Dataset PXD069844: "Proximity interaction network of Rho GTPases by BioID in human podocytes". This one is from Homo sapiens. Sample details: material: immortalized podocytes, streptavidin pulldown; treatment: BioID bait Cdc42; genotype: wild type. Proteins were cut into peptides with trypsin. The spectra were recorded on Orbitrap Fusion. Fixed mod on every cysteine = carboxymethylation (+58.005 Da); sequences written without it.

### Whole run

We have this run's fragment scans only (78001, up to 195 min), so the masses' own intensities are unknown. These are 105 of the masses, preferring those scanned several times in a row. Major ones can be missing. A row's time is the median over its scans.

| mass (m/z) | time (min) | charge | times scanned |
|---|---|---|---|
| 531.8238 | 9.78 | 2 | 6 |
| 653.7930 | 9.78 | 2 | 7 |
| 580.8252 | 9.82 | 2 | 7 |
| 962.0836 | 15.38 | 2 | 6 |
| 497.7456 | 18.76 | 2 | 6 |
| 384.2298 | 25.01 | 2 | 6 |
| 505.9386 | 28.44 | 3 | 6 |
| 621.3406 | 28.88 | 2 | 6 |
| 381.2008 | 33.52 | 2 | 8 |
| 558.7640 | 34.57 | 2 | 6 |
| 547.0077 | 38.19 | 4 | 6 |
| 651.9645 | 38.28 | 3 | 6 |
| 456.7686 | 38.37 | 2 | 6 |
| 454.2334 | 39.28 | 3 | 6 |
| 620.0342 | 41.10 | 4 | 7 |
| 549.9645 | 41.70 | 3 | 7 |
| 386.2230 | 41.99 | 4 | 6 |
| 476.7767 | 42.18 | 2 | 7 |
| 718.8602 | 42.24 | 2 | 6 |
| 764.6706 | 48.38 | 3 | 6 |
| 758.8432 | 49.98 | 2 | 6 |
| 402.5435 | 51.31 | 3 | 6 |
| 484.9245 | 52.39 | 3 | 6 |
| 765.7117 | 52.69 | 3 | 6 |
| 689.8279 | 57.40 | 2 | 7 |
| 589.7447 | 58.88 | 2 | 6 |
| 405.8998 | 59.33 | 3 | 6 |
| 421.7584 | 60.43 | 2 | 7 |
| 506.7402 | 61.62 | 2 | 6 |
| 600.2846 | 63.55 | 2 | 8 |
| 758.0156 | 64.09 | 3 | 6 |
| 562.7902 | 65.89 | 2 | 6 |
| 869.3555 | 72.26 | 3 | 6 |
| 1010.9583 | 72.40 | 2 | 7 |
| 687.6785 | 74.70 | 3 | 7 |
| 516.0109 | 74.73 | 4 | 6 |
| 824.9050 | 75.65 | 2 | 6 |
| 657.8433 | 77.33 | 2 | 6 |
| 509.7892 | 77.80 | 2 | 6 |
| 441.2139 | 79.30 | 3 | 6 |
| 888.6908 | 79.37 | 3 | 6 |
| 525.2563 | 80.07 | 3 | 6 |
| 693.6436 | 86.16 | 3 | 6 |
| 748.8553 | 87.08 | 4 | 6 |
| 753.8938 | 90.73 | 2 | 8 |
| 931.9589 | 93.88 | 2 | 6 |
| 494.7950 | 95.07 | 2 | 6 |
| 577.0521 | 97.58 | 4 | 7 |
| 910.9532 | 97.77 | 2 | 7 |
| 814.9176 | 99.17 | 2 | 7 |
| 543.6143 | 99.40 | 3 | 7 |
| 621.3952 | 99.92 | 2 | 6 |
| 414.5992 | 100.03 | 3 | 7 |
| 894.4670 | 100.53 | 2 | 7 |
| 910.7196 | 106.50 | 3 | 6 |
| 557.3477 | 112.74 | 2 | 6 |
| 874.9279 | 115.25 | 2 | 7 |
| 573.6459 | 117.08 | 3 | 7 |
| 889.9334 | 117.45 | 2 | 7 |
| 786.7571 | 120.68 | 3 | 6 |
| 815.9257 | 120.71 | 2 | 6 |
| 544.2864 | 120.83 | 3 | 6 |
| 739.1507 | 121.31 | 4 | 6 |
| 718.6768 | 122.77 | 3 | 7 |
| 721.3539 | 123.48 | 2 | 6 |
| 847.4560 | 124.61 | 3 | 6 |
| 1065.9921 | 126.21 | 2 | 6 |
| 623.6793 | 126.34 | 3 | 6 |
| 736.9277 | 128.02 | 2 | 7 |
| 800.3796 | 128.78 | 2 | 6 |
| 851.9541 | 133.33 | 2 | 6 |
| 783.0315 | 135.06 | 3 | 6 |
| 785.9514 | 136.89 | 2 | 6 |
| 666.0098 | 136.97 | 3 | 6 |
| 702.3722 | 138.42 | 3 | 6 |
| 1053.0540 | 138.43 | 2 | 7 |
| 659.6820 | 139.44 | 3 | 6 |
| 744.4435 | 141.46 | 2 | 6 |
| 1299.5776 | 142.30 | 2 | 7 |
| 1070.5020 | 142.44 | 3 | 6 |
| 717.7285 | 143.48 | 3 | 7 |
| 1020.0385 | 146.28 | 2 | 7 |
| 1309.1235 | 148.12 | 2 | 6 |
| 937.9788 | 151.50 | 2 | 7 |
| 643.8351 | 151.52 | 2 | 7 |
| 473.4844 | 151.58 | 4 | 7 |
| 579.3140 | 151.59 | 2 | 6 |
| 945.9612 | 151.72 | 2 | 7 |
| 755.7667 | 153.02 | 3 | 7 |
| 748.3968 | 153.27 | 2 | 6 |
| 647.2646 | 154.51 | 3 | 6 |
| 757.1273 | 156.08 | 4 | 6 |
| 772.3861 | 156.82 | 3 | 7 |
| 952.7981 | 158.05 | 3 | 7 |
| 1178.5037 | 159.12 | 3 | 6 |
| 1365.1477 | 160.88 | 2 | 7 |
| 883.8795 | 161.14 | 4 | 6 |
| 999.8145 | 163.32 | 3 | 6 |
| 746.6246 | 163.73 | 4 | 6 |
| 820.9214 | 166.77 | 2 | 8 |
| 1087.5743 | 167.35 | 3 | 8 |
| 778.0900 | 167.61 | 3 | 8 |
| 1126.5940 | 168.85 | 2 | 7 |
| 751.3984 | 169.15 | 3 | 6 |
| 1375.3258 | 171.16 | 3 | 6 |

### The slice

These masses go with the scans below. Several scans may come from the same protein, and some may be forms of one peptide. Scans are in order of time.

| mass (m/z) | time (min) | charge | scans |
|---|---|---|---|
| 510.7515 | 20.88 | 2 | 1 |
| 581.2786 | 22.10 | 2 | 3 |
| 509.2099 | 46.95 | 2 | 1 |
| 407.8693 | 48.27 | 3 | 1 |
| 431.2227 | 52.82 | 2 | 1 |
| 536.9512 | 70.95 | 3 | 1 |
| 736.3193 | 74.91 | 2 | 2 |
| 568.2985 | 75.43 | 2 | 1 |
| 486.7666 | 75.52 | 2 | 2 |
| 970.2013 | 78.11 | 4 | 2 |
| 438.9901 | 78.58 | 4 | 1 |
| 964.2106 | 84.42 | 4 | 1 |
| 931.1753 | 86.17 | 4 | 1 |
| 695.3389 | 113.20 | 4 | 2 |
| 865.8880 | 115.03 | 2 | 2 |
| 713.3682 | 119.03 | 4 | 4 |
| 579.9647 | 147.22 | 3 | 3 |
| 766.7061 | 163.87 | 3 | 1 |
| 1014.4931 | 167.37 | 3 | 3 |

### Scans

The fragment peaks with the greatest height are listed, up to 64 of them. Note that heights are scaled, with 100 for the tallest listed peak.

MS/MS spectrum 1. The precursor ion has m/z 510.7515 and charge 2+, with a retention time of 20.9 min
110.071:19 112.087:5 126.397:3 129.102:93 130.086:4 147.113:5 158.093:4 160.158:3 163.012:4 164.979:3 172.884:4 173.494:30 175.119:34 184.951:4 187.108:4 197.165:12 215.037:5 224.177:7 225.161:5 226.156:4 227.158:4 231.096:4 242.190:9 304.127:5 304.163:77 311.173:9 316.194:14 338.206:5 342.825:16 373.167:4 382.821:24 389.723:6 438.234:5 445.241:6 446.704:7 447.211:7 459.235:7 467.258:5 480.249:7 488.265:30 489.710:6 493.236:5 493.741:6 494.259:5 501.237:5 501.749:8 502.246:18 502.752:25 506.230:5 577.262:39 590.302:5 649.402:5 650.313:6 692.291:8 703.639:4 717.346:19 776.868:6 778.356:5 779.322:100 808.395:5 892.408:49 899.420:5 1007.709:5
Top hit: KLSDASDER, probability 0.99
From: Protein FAM91A1 (FAM91A1, Q658Y4)
Peak labels:
110.071 19 none
112.087 5 immonium R-NH3
126.397 3 none
129.102 93 none
130.086 4 none
147.113 5 none
158.093 4 y1-NH3
160.158 3 none
163.012 4 none
164.979 3 none
172.884 4 none
173.494 30 none
175.119 34 y1
184.951 4 none
187.108 4 none
197.165 12 none
215.037 5 none
224.177 7 b2-H2O
225.161 5 b2-NH3
226.156 4 none
227.158 4 none
231.096 4 none
242.190 9 b2
304.127 5 none
304.163 77 y2
311.173 9 none
316.194 14 none
338.206 5 none
342.825 16 none
373.167 4 none
382.821 24 none
389.723 6 none
438.234 5 none
445.241 6 none
446.704 7 y8²⁺
447.211 7 none
459.235 7 none
467.258 5 none
480.249 7 none
488.265 30 none
489.710 6 none
493.236 5 none
493.741 6 none
494.259 5 none
501.237 5 none
501.749 8 parent-H2O²⁺
502.246 18 parent-NH3²⁺
502.752 25 none
506.230 5 y4
577.262 39 y5
590.302 5 none
649.402 5 none
650.313 6 none
692.291 8 y6
703.639 4 none
717.346 19 b7
776.868 6 none
778.356 5 none
779.322 100 y7
808.395 5 none
892.408 49 y8
899.420 5 none
1007.709 5 none

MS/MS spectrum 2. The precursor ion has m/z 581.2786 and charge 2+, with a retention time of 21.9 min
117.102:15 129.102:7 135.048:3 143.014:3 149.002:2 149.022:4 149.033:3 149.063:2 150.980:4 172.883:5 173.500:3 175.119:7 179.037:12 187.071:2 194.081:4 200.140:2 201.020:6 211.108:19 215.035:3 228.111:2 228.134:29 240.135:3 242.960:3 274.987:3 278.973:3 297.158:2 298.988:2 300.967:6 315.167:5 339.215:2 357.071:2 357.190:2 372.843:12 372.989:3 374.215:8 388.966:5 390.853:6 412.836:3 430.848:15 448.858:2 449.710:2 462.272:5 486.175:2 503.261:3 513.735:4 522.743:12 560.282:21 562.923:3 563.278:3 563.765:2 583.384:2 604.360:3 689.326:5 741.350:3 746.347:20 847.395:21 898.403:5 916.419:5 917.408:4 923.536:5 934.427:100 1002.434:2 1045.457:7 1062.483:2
Top hit: VQSTGEGEAQR, probability 0.99
From: Protein FAM91A1 (FAM91A1, Q658Y4)
Peak labels:
117.102 15 none
129.102 7 none
135.048 3 none
143.014 3 none
149.002 2 none
149.022 4 none
149.033 3 none
149.063 2 none
150.980 4 none
172.883 5 none
173.500 3 none
175.119 7 y1
179.037 12 none
187.071 2 internal GE
194.081 4 none
200.140 2 a2
201.020 6 none
211.108 19 b2-NH3
215.035 3 none
228.111 2 none
228.134 29 b2
240.135 3 none
242.960 3 none
274.987 3 none
278.973 3 none
297.158 2 b3-H2O
298.988 2 none
300.967 6 none
315.167 5 b3
339.215 2 none
357.071 2 none
357.190 2 y3-NH3
372.843 12 none
372.989 3 none
374.215 8 y3
388.966 5 none
390.853 6 none
412.836 3 none
430.848 15 none
448.858 2 none
449.710 2 none
462.272 5 none
486.175 2 none
503.261 3 y4
513.735 4 none
522.743 12 y10-H2O²⁺
560.282 21 y5
562.923 3 none
563.278 3 none
563.765 2 none
583.384 2 none
604.360 3 none
689.326 5 y6
741.350 3 none
746.347 20 y7
847.395 21 y8
898.403 5 none
916.419 5 y9-H2O
917.408 4 y9-NH3
923.536 5 none
934.427 100 y9
1002.434 2 none
1045.457 7 y10-NH3
1062.483 2 y10

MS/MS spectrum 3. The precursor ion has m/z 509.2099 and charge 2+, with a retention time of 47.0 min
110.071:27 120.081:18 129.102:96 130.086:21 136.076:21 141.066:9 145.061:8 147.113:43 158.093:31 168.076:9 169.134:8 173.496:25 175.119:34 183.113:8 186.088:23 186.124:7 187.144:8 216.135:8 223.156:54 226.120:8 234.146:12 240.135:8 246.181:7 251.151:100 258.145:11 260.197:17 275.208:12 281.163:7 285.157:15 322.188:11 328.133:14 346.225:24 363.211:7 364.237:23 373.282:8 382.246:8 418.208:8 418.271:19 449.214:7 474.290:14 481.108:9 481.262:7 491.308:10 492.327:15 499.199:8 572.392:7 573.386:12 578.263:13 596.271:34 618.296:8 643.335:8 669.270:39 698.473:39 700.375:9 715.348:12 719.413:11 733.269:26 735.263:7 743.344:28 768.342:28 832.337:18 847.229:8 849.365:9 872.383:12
Top hit: NAVSM[Oxidation]YCR, probability 0.95
From: Protein FAM91A1 (FAM91A1, Q658Y4)
Peak labels:
110.071 27 none
120.081 18 none
129.102 96 none
130.086 21 none
136.076 21 immonium Y
141.066 9 none
145.061 8 none
147.113 43 none
158.093 31 a2
168.076 9 b2-H2O
169.134 8 none
173.496 25 none
175.119 34 y1
183.113 8 none
186.088 23 b2
186.124 7 none
187.144 8 none
216.135 8 none
223.156 54 none
226.120 8 none
234.146 12 none
240.135 8 none
246.181 7 none
251.151 100 none
258.145 11 none
260.197 17 none
275.208 12 none
281.163 7 none
285.157 15 b3
322.188 11 none
328.133 14 none
346.225 24 none
363.211 7 none
364.237 23 none
373.282 8 none
382.246 8 none
418.208 8 none
418.271 19 none
449.214 7 none
474.290 14 none
481.108 9 none
481.262 7 none
491.308 10 none
492.327 15 none
499.199 8 y3
572.392 7 none
573.386 12 none
578.263 13 none
596.271 34 none
618.296 8 none
643.335 8 none
669.270 39 y5-CH4SO
698.473 39 none
700.375 9 none
715.348 12 none
719.413 11 none
733.269 26 y5
735.263 7 none
743.344 28 none
768.342 28 y6-CH4SO
832.337 18 y6
847.229 8 none
849.365 9 none
872.383 12 none

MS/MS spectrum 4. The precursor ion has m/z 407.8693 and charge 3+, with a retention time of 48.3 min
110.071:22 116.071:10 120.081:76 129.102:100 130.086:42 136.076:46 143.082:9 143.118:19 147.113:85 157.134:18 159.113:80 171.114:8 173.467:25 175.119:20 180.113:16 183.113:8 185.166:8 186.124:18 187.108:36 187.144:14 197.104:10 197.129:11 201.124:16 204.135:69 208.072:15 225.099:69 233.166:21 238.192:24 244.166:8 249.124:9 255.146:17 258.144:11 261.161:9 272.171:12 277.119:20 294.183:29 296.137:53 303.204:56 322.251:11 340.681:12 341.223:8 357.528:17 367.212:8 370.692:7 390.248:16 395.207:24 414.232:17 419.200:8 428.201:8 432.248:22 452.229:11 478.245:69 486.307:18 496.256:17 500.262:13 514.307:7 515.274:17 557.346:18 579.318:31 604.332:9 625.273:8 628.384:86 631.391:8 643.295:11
Top hit: SHAVTM[Oxidation]FEVGK, probability 0.99
From: Protein FAM91A1 (FAM91A1, Q658Y4)
Peak labels:
110.071 22 immonium H
116.071 10 none
120.081 76 immonium F
129.102 100 y1-H2O
130.086 42 y1-NH3
136.076 46 none
143.082 9 none
143.118 19 internal AV-CO
147.113 85 y1
157.134 18 none
159.113 80 none
171.114 8 internal AV
173.467 25 none
175.119 20 none
180.113 16 none
183.113 8 internal VT-H2O
185.166 8 none
186.124 18 y2-H2O
187.108 36 y2-NH3
187.144 14 none
197.104 10 a2
197.129 11 none
201.124 16 internal VT
204.135 69 y2
208.072 15 none
225.099 69 b2
233.166 21 none
238.192 24 none
244.166 8 none
249.124 9 internal FE-CO
255.146 17 none
258.144 11 none
261.161 9 none
272.171 12 none
277.119 20 internal FE
294.183 29 none
296.137 53 b3
303.204 56 y3
322.251 11 none
340.681 12 none
341.223 8 none
357.528 17 none
367.212 8 a4
370.692 7 none
390.248 16 none
395.207 24 b4
414.232 17 y4-H2O
419.200 8 internal AVTM[Oxidation]
428.201 8 none
432.248 22 y4
452.229 11 none
478.245 69 b5-H2O
486.307 18 none
496.256 17 b5
500.262 13 none
514.307 7 none
515.274 17 none
557.346 18 none
579.318 31 y5
604.332 9 none
625.273 8 b6-H2O
628.384 86 none
631.391 8 none
643.295 11 b6

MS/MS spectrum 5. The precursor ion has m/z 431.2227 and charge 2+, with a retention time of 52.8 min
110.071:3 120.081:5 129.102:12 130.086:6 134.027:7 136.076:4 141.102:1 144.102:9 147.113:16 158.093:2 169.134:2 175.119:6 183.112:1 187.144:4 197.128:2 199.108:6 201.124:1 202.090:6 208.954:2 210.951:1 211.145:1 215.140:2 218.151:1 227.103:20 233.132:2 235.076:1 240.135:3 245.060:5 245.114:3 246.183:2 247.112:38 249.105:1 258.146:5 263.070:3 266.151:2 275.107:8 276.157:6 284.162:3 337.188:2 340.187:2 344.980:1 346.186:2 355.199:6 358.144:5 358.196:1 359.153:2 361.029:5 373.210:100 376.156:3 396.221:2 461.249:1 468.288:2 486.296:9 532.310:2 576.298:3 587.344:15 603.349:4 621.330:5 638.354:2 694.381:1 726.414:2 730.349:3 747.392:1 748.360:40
Top hit: ICTLPEK, probability 0.99
From: Protein FAM91A1 (FAM91A1, Q658Y4)
Peak labels:
110.071 3 none
120.081 5 none
129.102 12 y1-H2O
130.086 6 y1-NH3
134.027 7 none
136.076 4 none
141.102 1 none
144.102 9 none
147.113 16 y1
158.093 2 none
169.134 2 none
175.119 6 none
183.112 1 none
187.144 4 internal TL-CO
197.128 2 internal TL-H2O
199.108 6 internal PE-CO
201.124 1 none
202.090 6 none
208.954 2 none
210.951 1 none
211.145 1 internal LP
215.140 2 internal TL
218.151 1 none
227.103 20 internal PE
233.132 2 none
235.076 1 internal CT-CO
240.135 3 none
245.060 5 internal CT-H2O
245.114 3 none
246.183 2 none
247.112 38 a2
249.105 1 none
258.146 5 y2-H2O
263.070 3 internal CT
266.151 2 none
275.107 8 b2
276.157 6 y2
284.162 3 none
337.188 2 none
340.187 2 internal LPE
344.980 1 none
346.186 2 none
355.199 6 y3-H2O
358.144 5 b3-H2O
358.196 1 none
359.153 2 none
361.029 5 none
373.210 100 y3
376.156 3 b3
396.221 2 none
461.249 1 none
468.288 2 y4-H2O
486.296 9 y4
532.310 2 none
576.298 3 none
587.344 15 y5
603.349 4 none
621.330 5 none
638.354 2 none
694.381 1 none
726.414 2 none
730.349 3 y6-H2O
747.392 1 none
748.360 40 y6

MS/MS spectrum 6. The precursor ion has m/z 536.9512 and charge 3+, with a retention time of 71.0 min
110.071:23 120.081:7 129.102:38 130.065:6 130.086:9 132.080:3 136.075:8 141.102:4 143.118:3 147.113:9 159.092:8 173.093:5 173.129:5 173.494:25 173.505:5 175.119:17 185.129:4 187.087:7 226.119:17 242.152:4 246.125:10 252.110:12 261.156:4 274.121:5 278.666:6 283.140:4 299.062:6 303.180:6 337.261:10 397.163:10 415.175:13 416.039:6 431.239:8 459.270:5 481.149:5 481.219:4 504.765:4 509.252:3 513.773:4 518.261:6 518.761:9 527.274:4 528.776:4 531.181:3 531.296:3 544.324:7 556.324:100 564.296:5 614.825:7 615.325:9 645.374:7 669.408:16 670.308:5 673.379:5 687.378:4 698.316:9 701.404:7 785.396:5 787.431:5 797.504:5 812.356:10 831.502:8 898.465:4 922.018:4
Top hit: HNYPWNKLPANVR, probability 0.99
From: Protein FAM91A1 (FAM91A1, Q658Y4)
Peak labels:
110.071 23 immonium H
120.081 7 none
129.102 38 none
130.065 6 none
130.086 9 none
132.080 3 none
136.075 8 immonium Y
141.102 4 none
143.118 3 none
147.113 9 none
159.092 8 immonium W
173.093 5 none
173.129 5 none
173.494 25 none
173.505 5 none
175.119 17 y1
185.129 4 none
187.087 7 none
226.119 17 none
242.152 4 none
246.125 10 none
252.110 12 b2
261.156 4 none
274.121 5 none
278.666 6 y5²⁺
283.140 4 internal PAN
299.062 6 none
303.180 6 none
337.261 10 none
397.163 10 b3-H2O
415.175 13 b3
416.039 6 none
431.239 8 none
459.270 5 y4
481.149 5 none
481.219 4 none
504.765 4 none
509.252 3 none
513.773 4 none
518.261 6 b8-H2O²⁺
518.761 9 b8-NH3²⁺
527.274 4 b8²⁺
528.776 4 none
531.181 3 none
531.296 3 none
544.324 7 none
556.324 100 y5
564.296 5 none
614.825 7 none
615.325 9 none
645.374 7 none
669.408 16 y6
670.308 5 none
673.379 5 none
687.378 4 none
698.316 9 b5
701.404 7 none
785.396 5 none
787.431 5 none
797.504 5 y7
812.356 10 b6
831.502 8 none
898.465 4 none
922.018 4 none

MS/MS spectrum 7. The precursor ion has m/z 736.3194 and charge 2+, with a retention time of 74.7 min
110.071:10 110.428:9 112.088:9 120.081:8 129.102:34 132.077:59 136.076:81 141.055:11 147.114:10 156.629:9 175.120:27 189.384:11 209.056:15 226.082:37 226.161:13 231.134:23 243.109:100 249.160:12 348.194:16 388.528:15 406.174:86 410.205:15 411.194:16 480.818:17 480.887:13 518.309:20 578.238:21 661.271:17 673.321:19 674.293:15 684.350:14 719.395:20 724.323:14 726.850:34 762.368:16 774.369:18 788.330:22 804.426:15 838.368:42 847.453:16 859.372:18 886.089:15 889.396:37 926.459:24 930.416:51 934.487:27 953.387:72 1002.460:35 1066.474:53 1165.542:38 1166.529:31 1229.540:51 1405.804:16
Top hit: NQYIDLM[Oxidation]NQCR, probability 0.99
From: Protein FAM91A1 (FAM91A1, Q658Y4)
Peak labels:
110.071 10 none
110.428 9 none
112.088 9 immonium R-NH3
120.081 8 none
129.102 34 none
132.077 59 none
136.076 81 immonium Y
141.055 11 none
147.114 10 none
156.629 9 none
175.120 27 y1
189.384 11 none
209.056 15 none
226.082 37 b2-NH3
226.161 13 none
231.134 23 none
243.109 100 b2
249.160 12 none
348.194 16 none
388.528 15 none
406.174 86 b3
410.205 15 none
411.194 16 none
480.818 17 none
480.887 13 none
518.309 20 none
578.238 21 y4
661.271 17 none
673.321 19 none
674.293 15 none
684.350 14 none
719.395 20 none
724.323 14 none
726.850 34 none
762.368 16 none
774.369 18 none
788.330 22 none
804.426 15 none
838.368 42 y6
847.453 16 none
859.372 18 none
886.089 15 none
889.396 37 none
926.459 24 none
930.416 51 none
934.487 27 none
953.387 72 y7
1002.460 35 none
1066.474 53 y8
1165.542 38 y9-CH4SO
1166.529 31 none
1229.540 51 y9
1405.804 16 none

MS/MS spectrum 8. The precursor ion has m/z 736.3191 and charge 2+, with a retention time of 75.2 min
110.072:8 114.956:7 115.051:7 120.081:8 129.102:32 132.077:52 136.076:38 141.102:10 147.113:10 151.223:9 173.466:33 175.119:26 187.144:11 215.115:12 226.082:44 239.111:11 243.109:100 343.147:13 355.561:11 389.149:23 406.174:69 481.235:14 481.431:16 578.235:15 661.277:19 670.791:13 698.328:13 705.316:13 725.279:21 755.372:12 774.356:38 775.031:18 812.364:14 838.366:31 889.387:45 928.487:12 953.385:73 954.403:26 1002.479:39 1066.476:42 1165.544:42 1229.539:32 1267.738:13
Same precursor as scan 7 and at about the same time. The peaks in common include scan 7's b2, b3, y1, y4, y6, y7, y8 and y9.
Top hit: NQYIDLM[Oxidation]NQCR, probability 0.99
From: Protein FAM91A1 (FAM91A1, Q658Y4)
Peak labels:
110.072 8 none
114.956 7 none
115.051 7 none
120.081 8 none
129.102 32 none
132.077 52 none
136.076 38 immonium Y
141.102 10 none
147.113 10 none
151.223 9 none
173.466 33 none
175.119 26 y1
187.144 11 none
215.115 12 a2
226.082 44 b2-NH3
239.111 11 none
243.109 100 b2
343.147 13 none
355.561 11 none
389.149 23 b3-NH3
406.174 69 b3
481.235 14 none
481.431 16 none
578.235 15 y4
661.277 19 y5-CH4SO
670.791 13 y10-NH3²⁺
698.328 13 none
705.316 13 none
725.279 21 y5
755.372 12 none
774.356 38 y6-CH4SO
775.031 18 none
812.364 14 none
838.366 31 y6
889.387 45 y7-CH4SO
928.487 12 none
953.385 73 y7
954.403 26 none
1002.479 39 y8-CH4SO
1066.476 42 y8
1165.544 42 y9-CH4SO
1229.539 32 y9
1267.738 13 none

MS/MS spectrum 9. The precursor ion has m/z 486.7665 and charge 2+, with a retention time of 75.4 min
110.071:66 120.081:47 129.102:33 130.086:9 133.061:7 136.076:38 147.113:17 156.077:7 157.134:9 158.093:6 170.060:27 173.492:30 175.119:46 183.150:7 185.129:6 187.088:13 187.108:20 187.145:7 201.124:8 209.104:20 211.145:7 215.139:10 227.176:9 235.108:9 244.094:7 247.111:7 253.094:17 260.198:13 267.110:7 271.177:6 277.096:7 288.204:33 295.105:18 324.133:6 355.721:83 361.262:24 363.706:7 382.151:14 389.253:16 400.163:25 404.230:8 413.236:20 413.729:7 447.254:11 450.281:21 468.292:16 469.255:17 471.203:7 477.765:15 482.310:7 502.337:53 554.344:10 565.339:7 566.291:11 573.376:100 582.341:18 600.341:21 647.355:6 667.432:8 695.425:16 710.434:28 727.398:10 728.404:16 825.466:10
Top hit: FDHALTLR, probability 0.99
From: Protein FAM91A1 (FAM91A1, Q658Y4)
Peak labels:
110.071 66 immonium H
120.081 47 immonium F
129.102 33 none
130.086 9 none
133.061 7 none
136.076 38 none
147.113 17 none
156.077 7 none
157.134 9 internal AL-CO
158.093 6 y1-NH3
170.060 27 none
173.492 30 none
175.119 46 y1
183.150 7 none
185.129 6 internal AL
187.088 13 none
187.108 20 none
187.145 7 internal LT-CO
201.124 8 none
209.104 20 internal HA
211.145 7 none
215.139 10 internal LT
227.176 9 none
235.108 9 a2
244.094 7 none
247.111 7 none
253.094 17 internal DH
260.198 13 none
267.110 7 none
271.177 6 y2-NH3
277.096 7 none
288.204 33 y2
295.105 18 none
324.133 6 internal DHA
355.721 83 y6²⁺
361.262 24 none
363.706 7 none
382.151 14 b3-H2O
389.253 16 y3
400.163 25 b3
404.230 8 y7-H2O²⁺
413.236 20 y7²⁺
413.729 7 none
447.254 11 none
450.281 21 none
468.292 16 none
469.255 17 none
471.203 7 b4
477.765 15 parent-H2O²⁺
482.310 7 none
502.337 53 y4
554.344 10 none
565.339 7 none
566.291 11 none
573.376 100 y5
582.341 18 none
600.341 21 none
647.355 6 none
667.432 8 none
695.425 16 none
710.434 28 y6
727.398 10 none
728.404 16 none
825.466 10 y7

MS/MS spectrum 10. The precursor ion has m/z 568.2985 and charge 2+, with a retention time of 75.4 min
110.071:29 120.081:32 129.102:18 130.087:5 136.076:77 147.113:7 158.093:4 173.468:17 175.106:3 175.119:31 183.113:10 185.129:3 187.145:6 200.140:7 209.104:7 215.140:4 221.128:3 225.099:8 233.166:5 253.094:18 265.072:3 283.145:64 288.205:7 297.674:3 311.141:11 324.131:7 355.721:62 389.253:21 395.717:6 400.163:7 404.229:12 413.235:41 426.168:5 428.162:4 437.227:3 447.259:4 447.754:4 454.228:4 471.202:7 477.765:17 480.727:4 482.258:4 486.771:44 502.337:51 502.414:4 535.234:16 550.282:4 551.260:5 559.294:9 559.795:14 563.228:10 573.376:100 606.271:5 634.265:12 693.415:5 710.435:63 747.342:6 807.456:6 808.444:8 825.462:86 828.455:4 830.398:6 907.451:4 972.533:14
Relative to scan 9, the neutral mass is about 163.06 Da heavier. Recurring here: scan 9's y2, y3, y4, y5, y6, y6²⁺, y7 and y7²⁺. Shifted by that mass: that scan's b3 to 563.228 (b4 here), b4 to 634.265 (b5 here).
Top hit: YFDHALTLR, probability 0.99
From: Protein FAM91A1 (FAM91A1, Q658Y4)
Peak labels:
110.071 29 immonium H
120.081 32 immonium F
129.102 18 none
130.087 5 none
136.076 77 immonium Y
147.113 7 none
158.093 4 y1-NH3
173.468 17 none
175.106 3 none
175.119 31 y1
183.113 10 none
185.129 3 internal AL
187.145 6 internal LT-CO
200.140 7 none
209.104 7 internal HA
215.140 4 internal LT
221.128 3 none
225.099 8 internal DH-CO
233.166 5 none
253.094 18 internal DH
265.072 3 none
283.145 64 a2
288.205 7 y2
297.674 3 none
311.141 11 b2
324.131 7 internal DHA
355.721 62 y6²⁺
389.253 21 y3
395.717 6 none
400.163 7 internal FDH
404.229 12 y7-H2O²⁺
413.235 41 y7²⁺
426.168 5 b3
428.162 4 none
437.227 3 none
447.259 4 none
447.754 4 none
454.228 4 none
471.202 7 internal FDHA
477.765 17 y8-H2O²⁺
480.727 4 none
482.258 4 none
486.771 44 y8²⁺
502.337 51 y4
502.414 4 none
535.234 16 a4
550.282 4 none
551.260 5 none
559.294 9 parent-H2O²⁺
559.795 14 none
563.228 10 b4
573.376 100 y5
606.271 5 a5
634.265 12 b5
693.415 5 y6-NH3
710.435 63 y6
747.342 6 none
807.456 6 y7-H2O
808.444 8 y7-NH3
825.462 86 y7
828.455 4 none
830.398 6 none
907.451 4 none
972.533 14 y8

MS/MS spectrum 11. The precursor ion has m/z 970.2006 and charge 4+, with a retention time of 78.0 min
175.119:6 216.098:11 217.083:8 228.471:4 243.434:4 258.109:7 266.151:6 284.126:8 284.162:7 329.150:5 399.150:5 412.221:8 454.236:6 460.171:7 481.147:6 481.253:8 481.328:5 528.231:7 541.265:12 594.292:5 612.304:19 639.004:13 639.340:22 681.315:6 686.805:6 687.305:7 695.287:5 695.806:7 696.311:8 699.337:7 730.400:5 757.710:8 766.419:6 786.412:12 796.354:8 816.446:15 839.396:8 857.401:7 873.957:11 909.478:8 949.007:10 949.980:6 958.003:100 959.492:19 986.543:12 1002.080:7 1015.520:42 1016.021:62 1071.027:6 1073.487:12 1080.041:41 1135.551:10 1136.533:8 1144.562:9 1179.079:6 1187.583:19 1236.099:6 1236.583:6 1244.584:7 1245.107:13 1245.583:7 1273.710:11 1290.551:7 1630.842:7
Top hit: SPVQEASSATDTDTNSQEDPADTASVSSLSLSTGHTKR, probability 0.95
From: Protein FAM91A1 (FAM91A1, Q658Y4)
Peak labels:
175.119 6 y1
216.098 11 internal TN
217.083 8 internal TD
228.471 4 none
243.434 4 none
258.109 7 internal QE
266.151 6 b3-H2O
284.126 8 internal DPA
284.162 7 b3
329.150 5 internal QEA
399.150 5 internal DPAD
412.221 8 b4
454.236 6 internal PVQE
460.171 7 internal SQED
481.147 6 none
481.253 8 none
481.328 5 none
528.231 7 none
541.265 12 b5
594.292 5 b6-H2O
612.304 19 b6
639.004 13 y19³⁺
639.340 22 y19³⁺ iso1
681.315 6 b7-H2O
686.805 6 none
687.305 7 none
695.287 5 none
695.806 7 none
696.311 8 none
699.337 7 b7
730.400 5 y14²⁺
757.710 8 none
766.419 6 none
786.412 12 none
796.354 8 none
816.446 15 y16²⁺
839.396 8 b9-H2O
857.401 7 b9
873.957 11 y17²⁺
909.478 8 y18²⁺
949.007 10 y19-H2O²⁺
949.980 6 none
958.003 100 y19²⁺
959.492 19 none
986.543 12 y9
1002.080 7 none
1015.520 42 y20²⁺
1016.021 62 y20²⁺ iso1
1071.027 6 y21-H2O²⁺
1073.487 12 b11
1080.041 41 y21²⁺
1135.551 10 y22-NH3²⁺
1136.533 8 none
1144.562 9 none
1179.079 6 y23-NH3²⁺
1187.583 19 y23²⁺
1236.099 6 y24-NH3²⁺
1236.583 6 none
1244.584 7 none
1245.107 13 none
1245.583 7 none
1273.710 11 none
1290.551 7 none
1630.842 7 none

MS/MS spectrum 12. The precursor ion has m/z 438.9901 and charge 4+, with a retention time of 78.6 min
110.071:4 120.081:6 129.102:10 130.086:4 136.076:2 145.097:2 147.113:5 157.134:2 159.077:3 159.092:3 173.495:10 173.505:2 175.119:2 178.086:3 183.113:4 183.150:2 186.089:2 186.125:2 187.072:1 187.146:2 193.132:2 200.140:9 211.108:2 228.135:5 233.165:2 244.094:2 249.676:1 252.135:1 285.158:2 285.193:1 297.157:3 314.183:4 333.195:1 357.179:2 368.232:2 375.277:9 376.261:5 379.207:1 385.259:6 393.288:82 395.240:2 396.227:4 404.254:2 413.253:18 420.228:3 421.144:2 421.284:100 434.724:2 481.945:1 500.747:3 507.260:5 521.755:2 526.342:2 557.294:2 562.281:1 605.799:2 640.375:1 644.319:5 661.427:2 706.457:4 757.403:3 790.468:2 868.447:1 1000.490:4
Top hit: KGQVINLDQLHSSWK, probability 0.99
From: Protein FAM91A1 (FAM91A1, Q658Y4)
Peak labels:
110.071 4 immonium H
120.081 6 none
129.102 10 y1-H2O
130.086 4 y1-NH3
136.076 2 none
145.097 2 none
147.113 5 y1
157.134 2 none
159.077 3 none
159.092 3 immonium W
173.495 10 none
173.505 2 none
175.119 2 none
178.086 3 none
183.113 4 none
183.150 2 none
186.089 2 none
186.125 2 b2
187.072 1 none
187.146 2 none
193.132 2 none
200.140 9 none
211.108 2 none
228.135 5 none
233.165 2 none
244.094 2 none
249.676 1 none
252.135 1 none
285.158 2 internal GQV
285.193 1 none
297.157 3 b3-NH3
314.183 4 b3
333.195 1 y2
357.179 2 internal LDQ
368.232 2 b7-H2O²⁺
375.277 9 none
376.261 5 none
379.207 1 y6²⁺
385.259 6 a4
393.288 82 none
395.240 2 b4-H2O
396.227 4 b4-NH3
404.254 2 none
413.253 18 b4
420.228 3 y3
421.144 2 none
421.284 100 none
434.724 2 y7-NH3²⁺
481.945 1 none
500.747 3 y8²⁺
507.260 5 y4
521.755 2 none
526.342 2 b5
557.294 2 y9²⁺
562.281 1 none
605.799 2 y10-NH3²⁺
640.375 1 b6
644.319 5 y5
661.427 2 none
706.457 4 none
757.403 3 y6
790.468 2 none
868.447 1 y7-NH3
1000.490 4 y8

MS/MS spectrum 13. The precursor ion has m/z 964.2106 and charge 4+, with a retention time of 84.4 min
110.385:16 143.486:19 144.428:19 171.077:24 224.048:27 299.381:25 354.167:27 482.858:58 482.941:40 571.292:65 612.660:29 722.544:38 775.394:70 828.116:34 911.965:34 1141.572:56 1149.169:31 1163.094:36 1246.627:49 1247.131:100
Top hit: no reliable match

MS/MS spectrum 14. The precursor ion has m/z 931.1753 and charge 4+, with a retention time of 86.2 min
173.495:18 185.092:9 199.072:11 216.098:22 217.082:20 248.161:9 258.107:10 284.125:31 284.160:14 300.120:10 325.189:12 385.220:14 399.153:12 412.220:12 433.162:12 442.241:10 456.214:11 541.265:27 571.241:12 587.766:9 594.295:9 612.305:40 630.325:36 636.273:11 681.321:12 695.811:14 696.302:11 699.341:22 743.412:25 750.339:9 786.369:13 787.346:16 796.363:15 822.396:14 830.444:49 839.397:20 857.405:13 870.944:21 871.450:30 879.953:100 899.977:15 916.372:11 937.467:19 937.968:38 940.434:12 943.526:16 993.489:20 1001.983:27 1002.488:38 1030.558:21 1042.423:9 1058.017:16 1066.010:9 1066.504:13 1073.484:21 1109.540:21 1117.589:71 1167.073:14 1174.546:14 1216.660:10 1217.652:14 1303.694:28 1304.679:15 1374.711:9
Against scan 11, the neutral mass is about 156.10 Da lighter. The peaks in common include that scan's b3, b4, b5, b6, b7, b9 and b11. Moved by the same mass, divided by the ion's charge: scan 11's y9 to 830.444 (y8 here), y19²⁺ to 879.953 (y18²⁺ here), y20²⁺ to 937.467 (y19²⁺ here), y21²⁺ to 1001.983 (y20²⁺ here), y23²⁺ to 1109.540 (y22²⁺ here).
Top hit: SPVQEASSATDTDTNSQEDPADTASVSSLSLSTGHTK, probability 0.95
From: Protein FAM91A1 (FAM91A1, Q658Y4)
Peak labels:
173.495 18 none
185.092 9 b2
199.072 11 internal TD-H2O
216.098 22 internal TN
217.082 20 internal TD
248.161 9 y2
258.107 10 none
284.125 31 internal DPA
284.160 14 b3
300.120 10 none
325.189 12 internal PVQ
385.220 14 y3
399.153 12 internal DPAD
412.220 12 b4
433.162 12 internal TDTD
442.241 10 y4
456.214 11 internal PADTA
541.265 27 b5
571.241 12 none
587.766 9 none
594.295 9 b6-H2O
612.305 40 b6
630.325 36 y6
636.273 11 none
681.321 12 b7-H2O
695.811 14 none
696.302 11 none
699.341 22 b7
743.412 25 y7
750.339 9 none
786.369 13 b8
787.346 16 none
796.363 15 none
822.396 14 none
830.444 49 y8
839.397 20 b9-H2O
857.405 13 b9
870.944 21 y18-H2O²⁺
871.450 30 y18-NH3²⁺
879.953 100 y18²⁺
899.977 15 none
916.372 11 none
937.467 19 y19²⁺
937.968 38 y19²⁺ iso1
940.434 12 b10-H2O
943.526 16 y9
993.489 20 y20-NH3²⁺
1001.983 27 y20²⁺
1002.488 38 y20²⁺ iso1
1030.558 21 y10
1042.423 9 none
1058.017 16 none
1066.010 9 y21²⁺
1066.504 13 y21²⁺ iso1
1073.484 21 b11
1109.540 21 y22²⁺
1117.589 71 y11
1167.073 14 none
1174.546 14 b12
1216.660 10 y12
1217.652 14 none
1303.694 28 y13
1304.679 15 none
1374.711 9 y14

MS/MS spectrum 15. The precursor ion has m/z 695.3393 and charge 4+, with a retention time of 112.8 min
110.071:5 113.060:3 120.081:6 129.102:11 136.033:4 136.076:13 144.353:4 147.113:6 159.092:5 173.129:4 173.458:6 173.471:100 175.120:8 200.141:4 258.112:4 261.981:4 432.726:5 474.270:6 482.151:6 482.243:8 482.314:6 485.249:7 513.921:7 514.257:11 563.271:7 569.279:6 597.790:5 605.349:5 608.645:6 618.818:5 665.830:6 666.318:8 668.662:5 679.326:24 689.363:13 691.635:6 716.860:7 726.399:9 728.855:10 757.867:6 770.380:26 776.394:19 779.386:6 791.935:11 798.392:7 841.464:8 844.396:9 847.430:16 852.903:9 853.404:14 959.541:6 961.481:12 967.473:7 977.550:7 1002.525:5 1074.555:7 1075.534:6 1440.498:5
Top hit: NRVDLQHLCGYVTM[Oxidation]LNASSQLADR, probability 0.99
From: Protein FAM91A1 (FAM91A1, Q658Y4)
Peak labels:
110.071 5 immonium H
113.060 3 none
120.081 6 none
129.102 11 none
136.033 4 none
136.076 13 immonium Y
144.353 4 none
147.113 6 none
159.092 5 none
173.129 4 none
173.458 6 none
173.471 100 none
175.120 8 y1
200.141 4 none
258.112 4 none
261.981 4 none
432.726 5 none
474.270 6 y4
482.151 6 none
482.243 8 none
482.314 6 none
485.249 7 b4
513.921 7 none
514.257 11 none
563.271 7 none
569.279 6 b9²⁺
597.790 5 b10²⁺
605.349 5 none
608.645 6 none
618.818 5 none
665.830 6 none
666.318 8 none
668.662 5 none
679.326 24 b11²⁺
689.363 13 y6
691.635 6 none
716.860 7 none
726.399 9 b6
728.855 10 b12²⁺
757.867 6 none
770.380 26 b13-H2O²⁺
776.394 19 y7
779.386 6 b13²⁺
791.935 11 none
798.392 7 none
841.464 8 none
844.396 9 b14-NH3²⁺
847.430 16 y8
852.903 9 b14²⁺
853.404 14 b14²⁺ iso1
959.541 6 none
961.481 12 y9
967.473 7 none
977.550 7 none
1002.525 5 none
1074.555 7 y10
1075.534 6 none
1440.498 5 none

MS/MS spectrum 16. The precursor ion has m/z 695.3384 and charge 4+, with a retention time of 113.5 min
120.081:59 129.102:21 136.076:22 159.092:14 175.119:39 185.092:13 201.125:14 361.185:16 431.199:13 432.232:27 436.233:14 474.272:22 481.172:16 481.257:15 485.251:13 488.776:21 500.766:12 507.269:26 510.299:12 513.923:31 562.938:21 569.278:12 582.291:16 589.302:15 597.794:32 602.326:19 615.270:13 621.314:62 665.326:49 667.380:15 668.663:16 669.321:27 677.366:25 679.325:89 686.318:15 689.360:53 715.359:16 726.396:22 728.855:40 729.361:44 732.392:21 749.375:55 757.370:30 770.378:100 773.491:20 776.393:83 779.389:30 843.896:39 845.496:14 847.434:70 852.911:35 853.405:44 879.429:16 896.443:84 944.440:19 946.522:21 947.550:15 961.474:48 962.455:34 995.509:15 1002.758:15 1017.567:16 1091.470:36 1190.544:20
Same precursor as scan 15. Recurring here: scan 15's b13²⁺, b14²⁺, y1, y4, y6, y7, y8 and y9.
Top hit: NRVDLQHLCGYVTM[Oxidation]LNASSQLADR, probability 0.99
From: Protein FAM91A1 (FAM91A1, Q658Y4)
Peak labels:
120.081 59 none
129.102 21 none
136.076 22 immonium Y
159.092 14 none
175.119 39 y1
185.092 13 none
201.125 14 internal VT
361.185 16 y3
431.199 13 none
432.232 27 b7²⁺
436.233 14 none
474.272 22 y4
481.172 16 none
481.257 15 none
485.251 13 b4
488.776 21 b8²⁺
500.766 12 none
507.269 26 none
510.299 12 none
513.923 31 none
562.938 21 none
569.278 12 b9²⁺
582.291 16 none
589.302 15 none
597.794 32 b10²⁺
602.326 19 y5
615.270 13 none
621.314 62 none
665.326 49 none
667.380 15 none
668.663 16 none
669.321 27 none
677.366 25 none
679.325 89 b11²⁺
686.318 15 none
689.360 53 y6
715.359 16 none
726.396 22 b6
728.855 40 b12²⁺
729.361 44 b12²⁺ iso1
732.392 21 none
749.375 55 none
757.370 30 none
770.378 100 b13-H2O²⁺
773.491 20 none
776.393 83 y7
779.389 30 b13²⁺
843.896 39 b14-H2O²⁺
845.496 14 none
847.434 70 y8
852.911 35 b14²⁺
853.405 44 none
879.429 16 none
896.443 84 none
944.440 19 y9-NH3
946.522 21 none
947.550 15 none
961.474 48 y9
962.455 34 none
995.509 15 none
1002.758 15 none
1017.567 16 none
1091.470 36 none
1190.544 20 none
Likely co-fragmented peptide: DKNEQAFEEVFQNANFR, charge 3, m/z 695.99; its peaks: 436.233 -> y3 | 507.269 -> y4 | 621.314 -> y5 | 686.318 -> b6 | 749.375 -> y6 | 896.443 -> y7 | 995.509 -> y8 | 1091.470 -> b9 | 1190.544 -> b10

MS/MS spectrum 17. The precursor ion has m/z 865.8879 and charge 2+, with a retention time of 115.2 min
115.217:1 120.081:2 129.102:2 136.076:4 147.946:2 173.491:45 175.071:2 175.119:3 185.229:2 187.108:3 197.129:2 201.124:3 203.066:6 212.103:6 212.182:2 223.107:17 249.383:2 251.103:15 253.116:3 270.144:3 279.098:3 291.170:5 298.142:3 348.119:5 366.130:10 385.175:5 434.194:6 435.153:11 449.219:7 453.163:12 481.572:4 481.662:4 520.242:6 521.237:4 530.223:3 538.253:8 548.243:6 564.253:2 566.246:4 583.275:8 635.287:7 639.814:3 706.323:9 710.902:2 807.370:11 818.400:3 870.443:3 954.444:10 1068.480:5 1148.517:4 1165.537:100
Top hit: SYDSLPNFTAADCLR, probability 0.99
From: Protein FAM91A1 (FAM91A1, Q658Y4)
Peak labels:
115.217 1 none
120.081 2 immonium F
129.102 2 none
136.076 4 immonium Y
147.946 2 none
173.491 45 none
175.071 2 internal DS-CO
175.119 3 y1
185.229 2 none
187.108 3 none
197.129 2 none
201.124 3 internal SL
203.066 6 internal DS
212.103 6 internal PN
212.182 2 none
223.107 17 a2
249.383 2 none
251.103 15 b2
253.116 3 none
270.144 3 none
279.098 3 internal YD
291.170 5 none
298.142 3 none
348.119 5 b3-H2O
366.130 10 b3
385.175 5 none
434.194 6 none
435.153 11 b4-H2O
449.219 7 y3
453.163 12 b4
481.572 4 none
481.662 4 none
520.242 6 none
521.237 4 none
530.223 3 none
538.253 8 a5
548.243 6 b5-H2O
564.253 2 y4
566.246 4 b5
583.275 8 y10²⁺
635.287 7 y5
639.814 3 y11²⁺
706.323 9 y6
710.902 2 none
807.370 11 y7
818.400 3 none
870.443 3 none
954.444 10 y8
1068.480 5 y9
1148.517 4 y10-NH3
1165.537 100 y10

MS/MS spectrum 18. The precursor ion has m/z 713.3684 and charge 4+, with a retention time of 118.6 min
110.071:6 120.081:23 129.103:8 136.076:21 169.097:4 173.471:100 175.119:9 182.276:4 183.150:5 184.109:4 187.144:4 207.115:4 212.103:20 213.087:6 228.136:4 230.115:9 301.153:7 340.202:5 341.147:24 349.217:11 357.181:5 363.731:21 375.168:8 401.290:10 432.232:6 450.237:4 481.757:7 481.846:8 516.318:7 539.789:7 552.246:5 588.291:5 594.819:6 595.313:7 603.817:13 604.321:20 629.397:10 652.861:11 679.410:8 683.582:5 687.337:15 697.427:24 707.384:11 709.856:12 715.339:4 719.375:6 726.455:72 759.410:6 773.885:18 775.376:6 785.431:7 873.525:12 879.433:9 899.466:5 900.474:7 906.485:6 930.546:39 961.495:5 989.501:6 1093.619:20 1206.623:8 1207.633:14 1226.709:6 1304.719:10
Top hit: HNKDLVAQTAQPDQPNYGFPLDLLR, probability 0.99
From: Protein FAM91A1 (FAM91A1, Q658Y4)
Peak labels:
110.071 6 immonium H
120.081 23 immonium F
129.103 8 none
136.076 21 immonium Y
169.097 4 none
173.471 100 none
175.119 9 y1
182.276 4 none
183.150 5 none
184.109 4 internal PN-CO
187.144 4 none
207.115 4 none
212.103 20 internal PN
213.087 6 internal PD
228.136 4 none
230.115 9 internal QT
301.153 7 internal AQT
340.202 5 none
341.147 24 internal QPD
349.217 11 none
357.181 5 none
363.731 21 y6²⁺
375.168 8 internal PNY
401.290 10 y3
432.232 6 none
450.237 4 none
481.757 7 none
481.846 8 none
516.318 7 y4
539.789 7 b10²⁺
552.246 5 internal PDQPN
588.291 5 none
594.819 6 b11-H2O²⁺
595.313 7 b11-NH3²⁺
603.817 13 b11²⁺
604.321 20 y10²⁺
629.397 10 y5
652.861 11 y11²⁺
679.410 8 none
683.582 5 none
687.337 15 none
697.427 24 none
707.384 11 b6
709.856 12 b13²⁺
715.339 4 none
719.375 6 none
726.455 72 y6
759.410 6 none
773.885 18 b14²⁺
775.376 6 none
785.431 7 none
873.525 12 y7
879.433 9 b16²⁺
899.466 5 none
900.474 7 none
906.485 6 b8
930.546 39 y8
961.495 5 none
989.501 6 none
1093.619 20 y9
1206.623 8 b11
1207.633 14 y10
1226.709 6 none
1304.719 10 y11

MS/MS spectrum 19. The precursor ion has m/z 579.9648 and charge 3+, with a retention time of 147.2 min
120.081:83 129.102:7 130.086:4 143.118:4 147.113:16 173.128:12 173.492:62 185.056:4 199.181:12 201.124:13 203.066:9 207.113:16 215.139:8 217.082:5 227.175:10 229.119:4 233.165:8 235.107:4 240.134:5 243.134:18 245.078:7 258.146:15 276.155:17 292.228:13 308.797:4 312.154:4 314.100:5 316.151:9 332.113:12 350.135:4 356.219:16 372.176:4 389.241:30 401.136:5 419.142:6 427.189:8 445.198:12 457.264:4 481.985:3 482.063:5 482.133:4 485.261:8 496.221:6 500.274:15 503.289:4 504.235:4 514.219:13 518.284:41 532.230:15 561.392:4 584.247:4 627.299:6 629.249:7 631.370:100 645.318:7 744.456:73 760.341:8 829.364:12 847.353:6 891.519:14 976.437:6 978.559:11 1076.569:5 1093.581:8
Top hit: LSDESLDSFLIELEK, probability 0.99
From: Protein FAM91A1 (FAM91A1, Q658Y4)
Peak labels:
120.081 83 immonium F
129.102 7 y1-H2O
130.086 4 y1-NH3
143.118 4 none
147.113 16 y1
173.128 12 a2
173.492 62 none
185.056 4 internal SD-H2O
199.181 12 internal LI-CO
201.124 13 b2
203.066 9 internal SD
207.113 16 internal SF-CO
215.139 8 internal IE-CO
217.082 5 internal ES
227.175 10 internal LI
229.119 4 internal LD
233.165 8 none
235.107 4 internal SF
240.134 5 none
243.134 18 internal IE
245.078 7 internal DE
258.146 15 y2-H2O
276.155 17 y2
292.228 13 none
308.797 4 none
312.154 4 none
314.100 5 none
316.151 9 b3
332.113 12 none
350.135 4 internal DSF
356.219 16 internal LIE
372.176 4 internal ELE
389.241 30 y3
401.136 5 none
419.142 6 internal SDES
427.189 8 b4-H2O
445.198 12 b4
457.264 4 none
481.985 3 none
482.063 5 none
482.133 4 none
485.261 8 internal IELE
496.221 6 none
500.274 15 y4-H2O
503.289 4 internal FLIE
504.235 4 a5
514.219 13 b5-H2O
518.284 41 y4
532.230 15 b5
561.392 4 none
584.247 4 none
627.299 6 b6-H2O
629.249 7 none
631.370 100 y5
645.318 7 b6
744.456 73 y6
760.341 8 b7
829.364 12 b8-H2O
847.353 6 none
891.519 14 y7
976.437 6 b9-H2O
978.559 11 y8
1076.569 5 y9-NH3
1093.581 8 y9

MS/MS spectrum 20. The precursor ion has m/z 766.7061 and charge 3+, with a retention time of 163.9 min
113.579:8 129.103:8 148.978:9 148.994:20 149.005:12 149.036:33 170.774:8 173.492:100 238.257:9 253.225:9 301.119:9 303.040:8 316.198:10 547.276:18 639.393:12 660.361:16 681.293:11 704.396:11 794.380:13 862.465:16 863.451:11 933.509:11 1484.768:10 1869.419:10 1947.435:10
Top hit: CATAYILLAEEEATTIAEAEK, probability 0.90
From: Suppressor of tumorigenicity 7 protein (ST7, Q9NRC1)
Peak labels:
113.579 8 none
129.103 8 y1-H2O
148.978 9 none
148.994 20 none
149.005 12 none
149.036 33 none
170.774 8 none
173.492 100 none
238.257 9 none
253.225 9 none
301.119 9 none
303.040 8 none
316.198 10 none
547.276 18 y5
639.393 12 none
660.361 16 y6
681.293 11 b6
704.396 11 none
794.380 13 b7
862.465 16 y8
863.451 11 none
933.509 11 none
1484.768 10 none
1869.419 10 none
1947.435 10 none

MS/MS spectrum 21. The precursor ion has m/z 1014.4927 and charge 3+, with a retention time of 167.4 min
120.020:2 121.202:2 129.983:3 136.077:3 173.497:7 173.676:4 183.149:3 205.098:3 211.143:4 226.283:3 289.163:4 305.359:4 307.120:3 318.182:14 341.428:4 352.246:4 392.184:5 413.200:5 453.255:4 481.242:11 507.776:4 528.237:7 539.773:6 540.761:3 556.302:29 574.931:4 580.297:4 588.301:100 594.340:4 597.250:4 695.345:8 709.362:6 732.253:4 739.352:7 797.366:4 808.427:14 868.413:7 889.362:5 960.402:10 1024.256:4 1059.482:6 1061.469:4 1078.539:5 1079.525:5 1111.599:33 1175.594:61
Top hit: GFIYLDVPISDDSCIAVPPLEGFVM[Oxidation]NR, probability 0.90
From: Protein FAM91A1 (FAM91A1, Q658Y4)
Peak labels:
120.020 2 none
121.202 2 none
129.983 3 none
136.077 3 immonium Y
173.497 7 none
173.676 4 none
183.149 3 internal PI-CO
205.098 3 b2
211.143 4 internal PI
226.283 3 none
289.163 4 y2
305.359 4 none
307.120 3 none
318.182 14 b3
341.428 4 none
352.246 4 none
392.184 5 internal YLD
413.200 5 none
453.255 4 a4
481.242 11 b4
507.776 4 y9-CH4SO²⁺
528.237 7 none
539.773 6 y9²⁺
540.761 3 none
556.302 29 y10-CH4SO²⁺
574.931 4 none
580.297 4 none
588.301 100 y10²⁺
594.340 4 b5
597.250 4 none
695.345 8 none
709.362 6 b6
732.253 4 none
739.352 7 y6
797.366 4 none
808.427 14 b7
868.413 7 y7
889.362 5 none
960.402 10 none
1024.256 4 none
1059.482 6 none
1061.469 4 none
1078.539 5 y9
1079.525 5 none
1111.599 33 y10-CH4SO
1175.594 61 y10

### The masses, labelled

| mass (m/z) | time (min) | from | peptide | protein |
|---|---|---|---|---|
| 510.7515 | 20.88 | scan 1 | KLSDASDER | FAM91A1 |
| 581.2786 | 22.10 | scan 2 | VQSTGEGEAQR | FAM91A1 |
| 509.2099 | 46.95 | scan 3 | NAVSM[Oxidation]YCR | FAM91A1 |
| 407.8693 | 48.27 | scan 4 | SHAVTM[Oxidation]FEVGK | FAM91A1 |
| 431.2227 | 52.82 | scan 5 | ICTLPEK | FAM91A1 |
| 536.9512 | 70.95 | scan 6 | HNYPWNKLPANVR | FAM91A1 |
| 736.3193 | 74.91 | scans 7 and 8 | NQYIDLM[Oxidation]NQCR | FAM91A1 |
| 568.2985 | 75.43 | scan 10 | YFDHALTLR | FAM91A1 |
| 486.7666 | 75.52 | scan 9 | FDHALTLR | FAM91A1 |
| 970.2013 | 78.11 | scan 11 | SPVQEASSATDTDTNSQEDPADTASVSSLSLSTGHTKR | FAM91A1 |
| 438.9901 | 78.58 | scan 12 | KGQVINLDQLHSSWK | FAM91A1 |
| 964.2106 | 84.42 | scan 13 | no label | - |
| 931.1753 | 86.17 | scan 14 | SPVQEASSATDTDTNSQEDPADTASVSSLSLSTGHTK | FAM91A1 |
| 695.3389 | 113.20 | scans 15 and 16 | NRVDLQHLCGYVTM[Oxidation]LNASSQLADR | FAM91A1 |
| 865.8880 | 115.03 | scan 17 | SYDSLPNFTAADCLR | FAM91A1 |
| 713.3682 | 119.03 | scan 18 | HNKDLVAQTAQPDQPNYGFPLDLLR | FAM91A1 |
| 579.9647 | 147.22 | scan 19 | LSDESLDSFLIELEK | FAM91A1 |
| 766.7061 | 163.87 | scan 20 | CATAYILLAEEEATTIAEAEK | ST7 |
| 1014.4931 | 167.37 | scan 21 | GFIYLDVPISDDSCIAVPPLEGFVM[Oxidation]NR | FAM91A1 |

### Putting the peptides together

- Scans 1, 2, 3, 4, 5, 6, 7, 8, 9, 10, 11, 12, 14, 15, 16, 17, 18, 19 and 21: 17 peptides of Protein FAM91A1 (FAM91A1, Q658Y4). These scans cover residues 11-23, 111-125, 132-142, 184-190, 219-245, 284-291, 298-312, 340-377, 401-446, 454-478 and 645-677 of its 838 residues.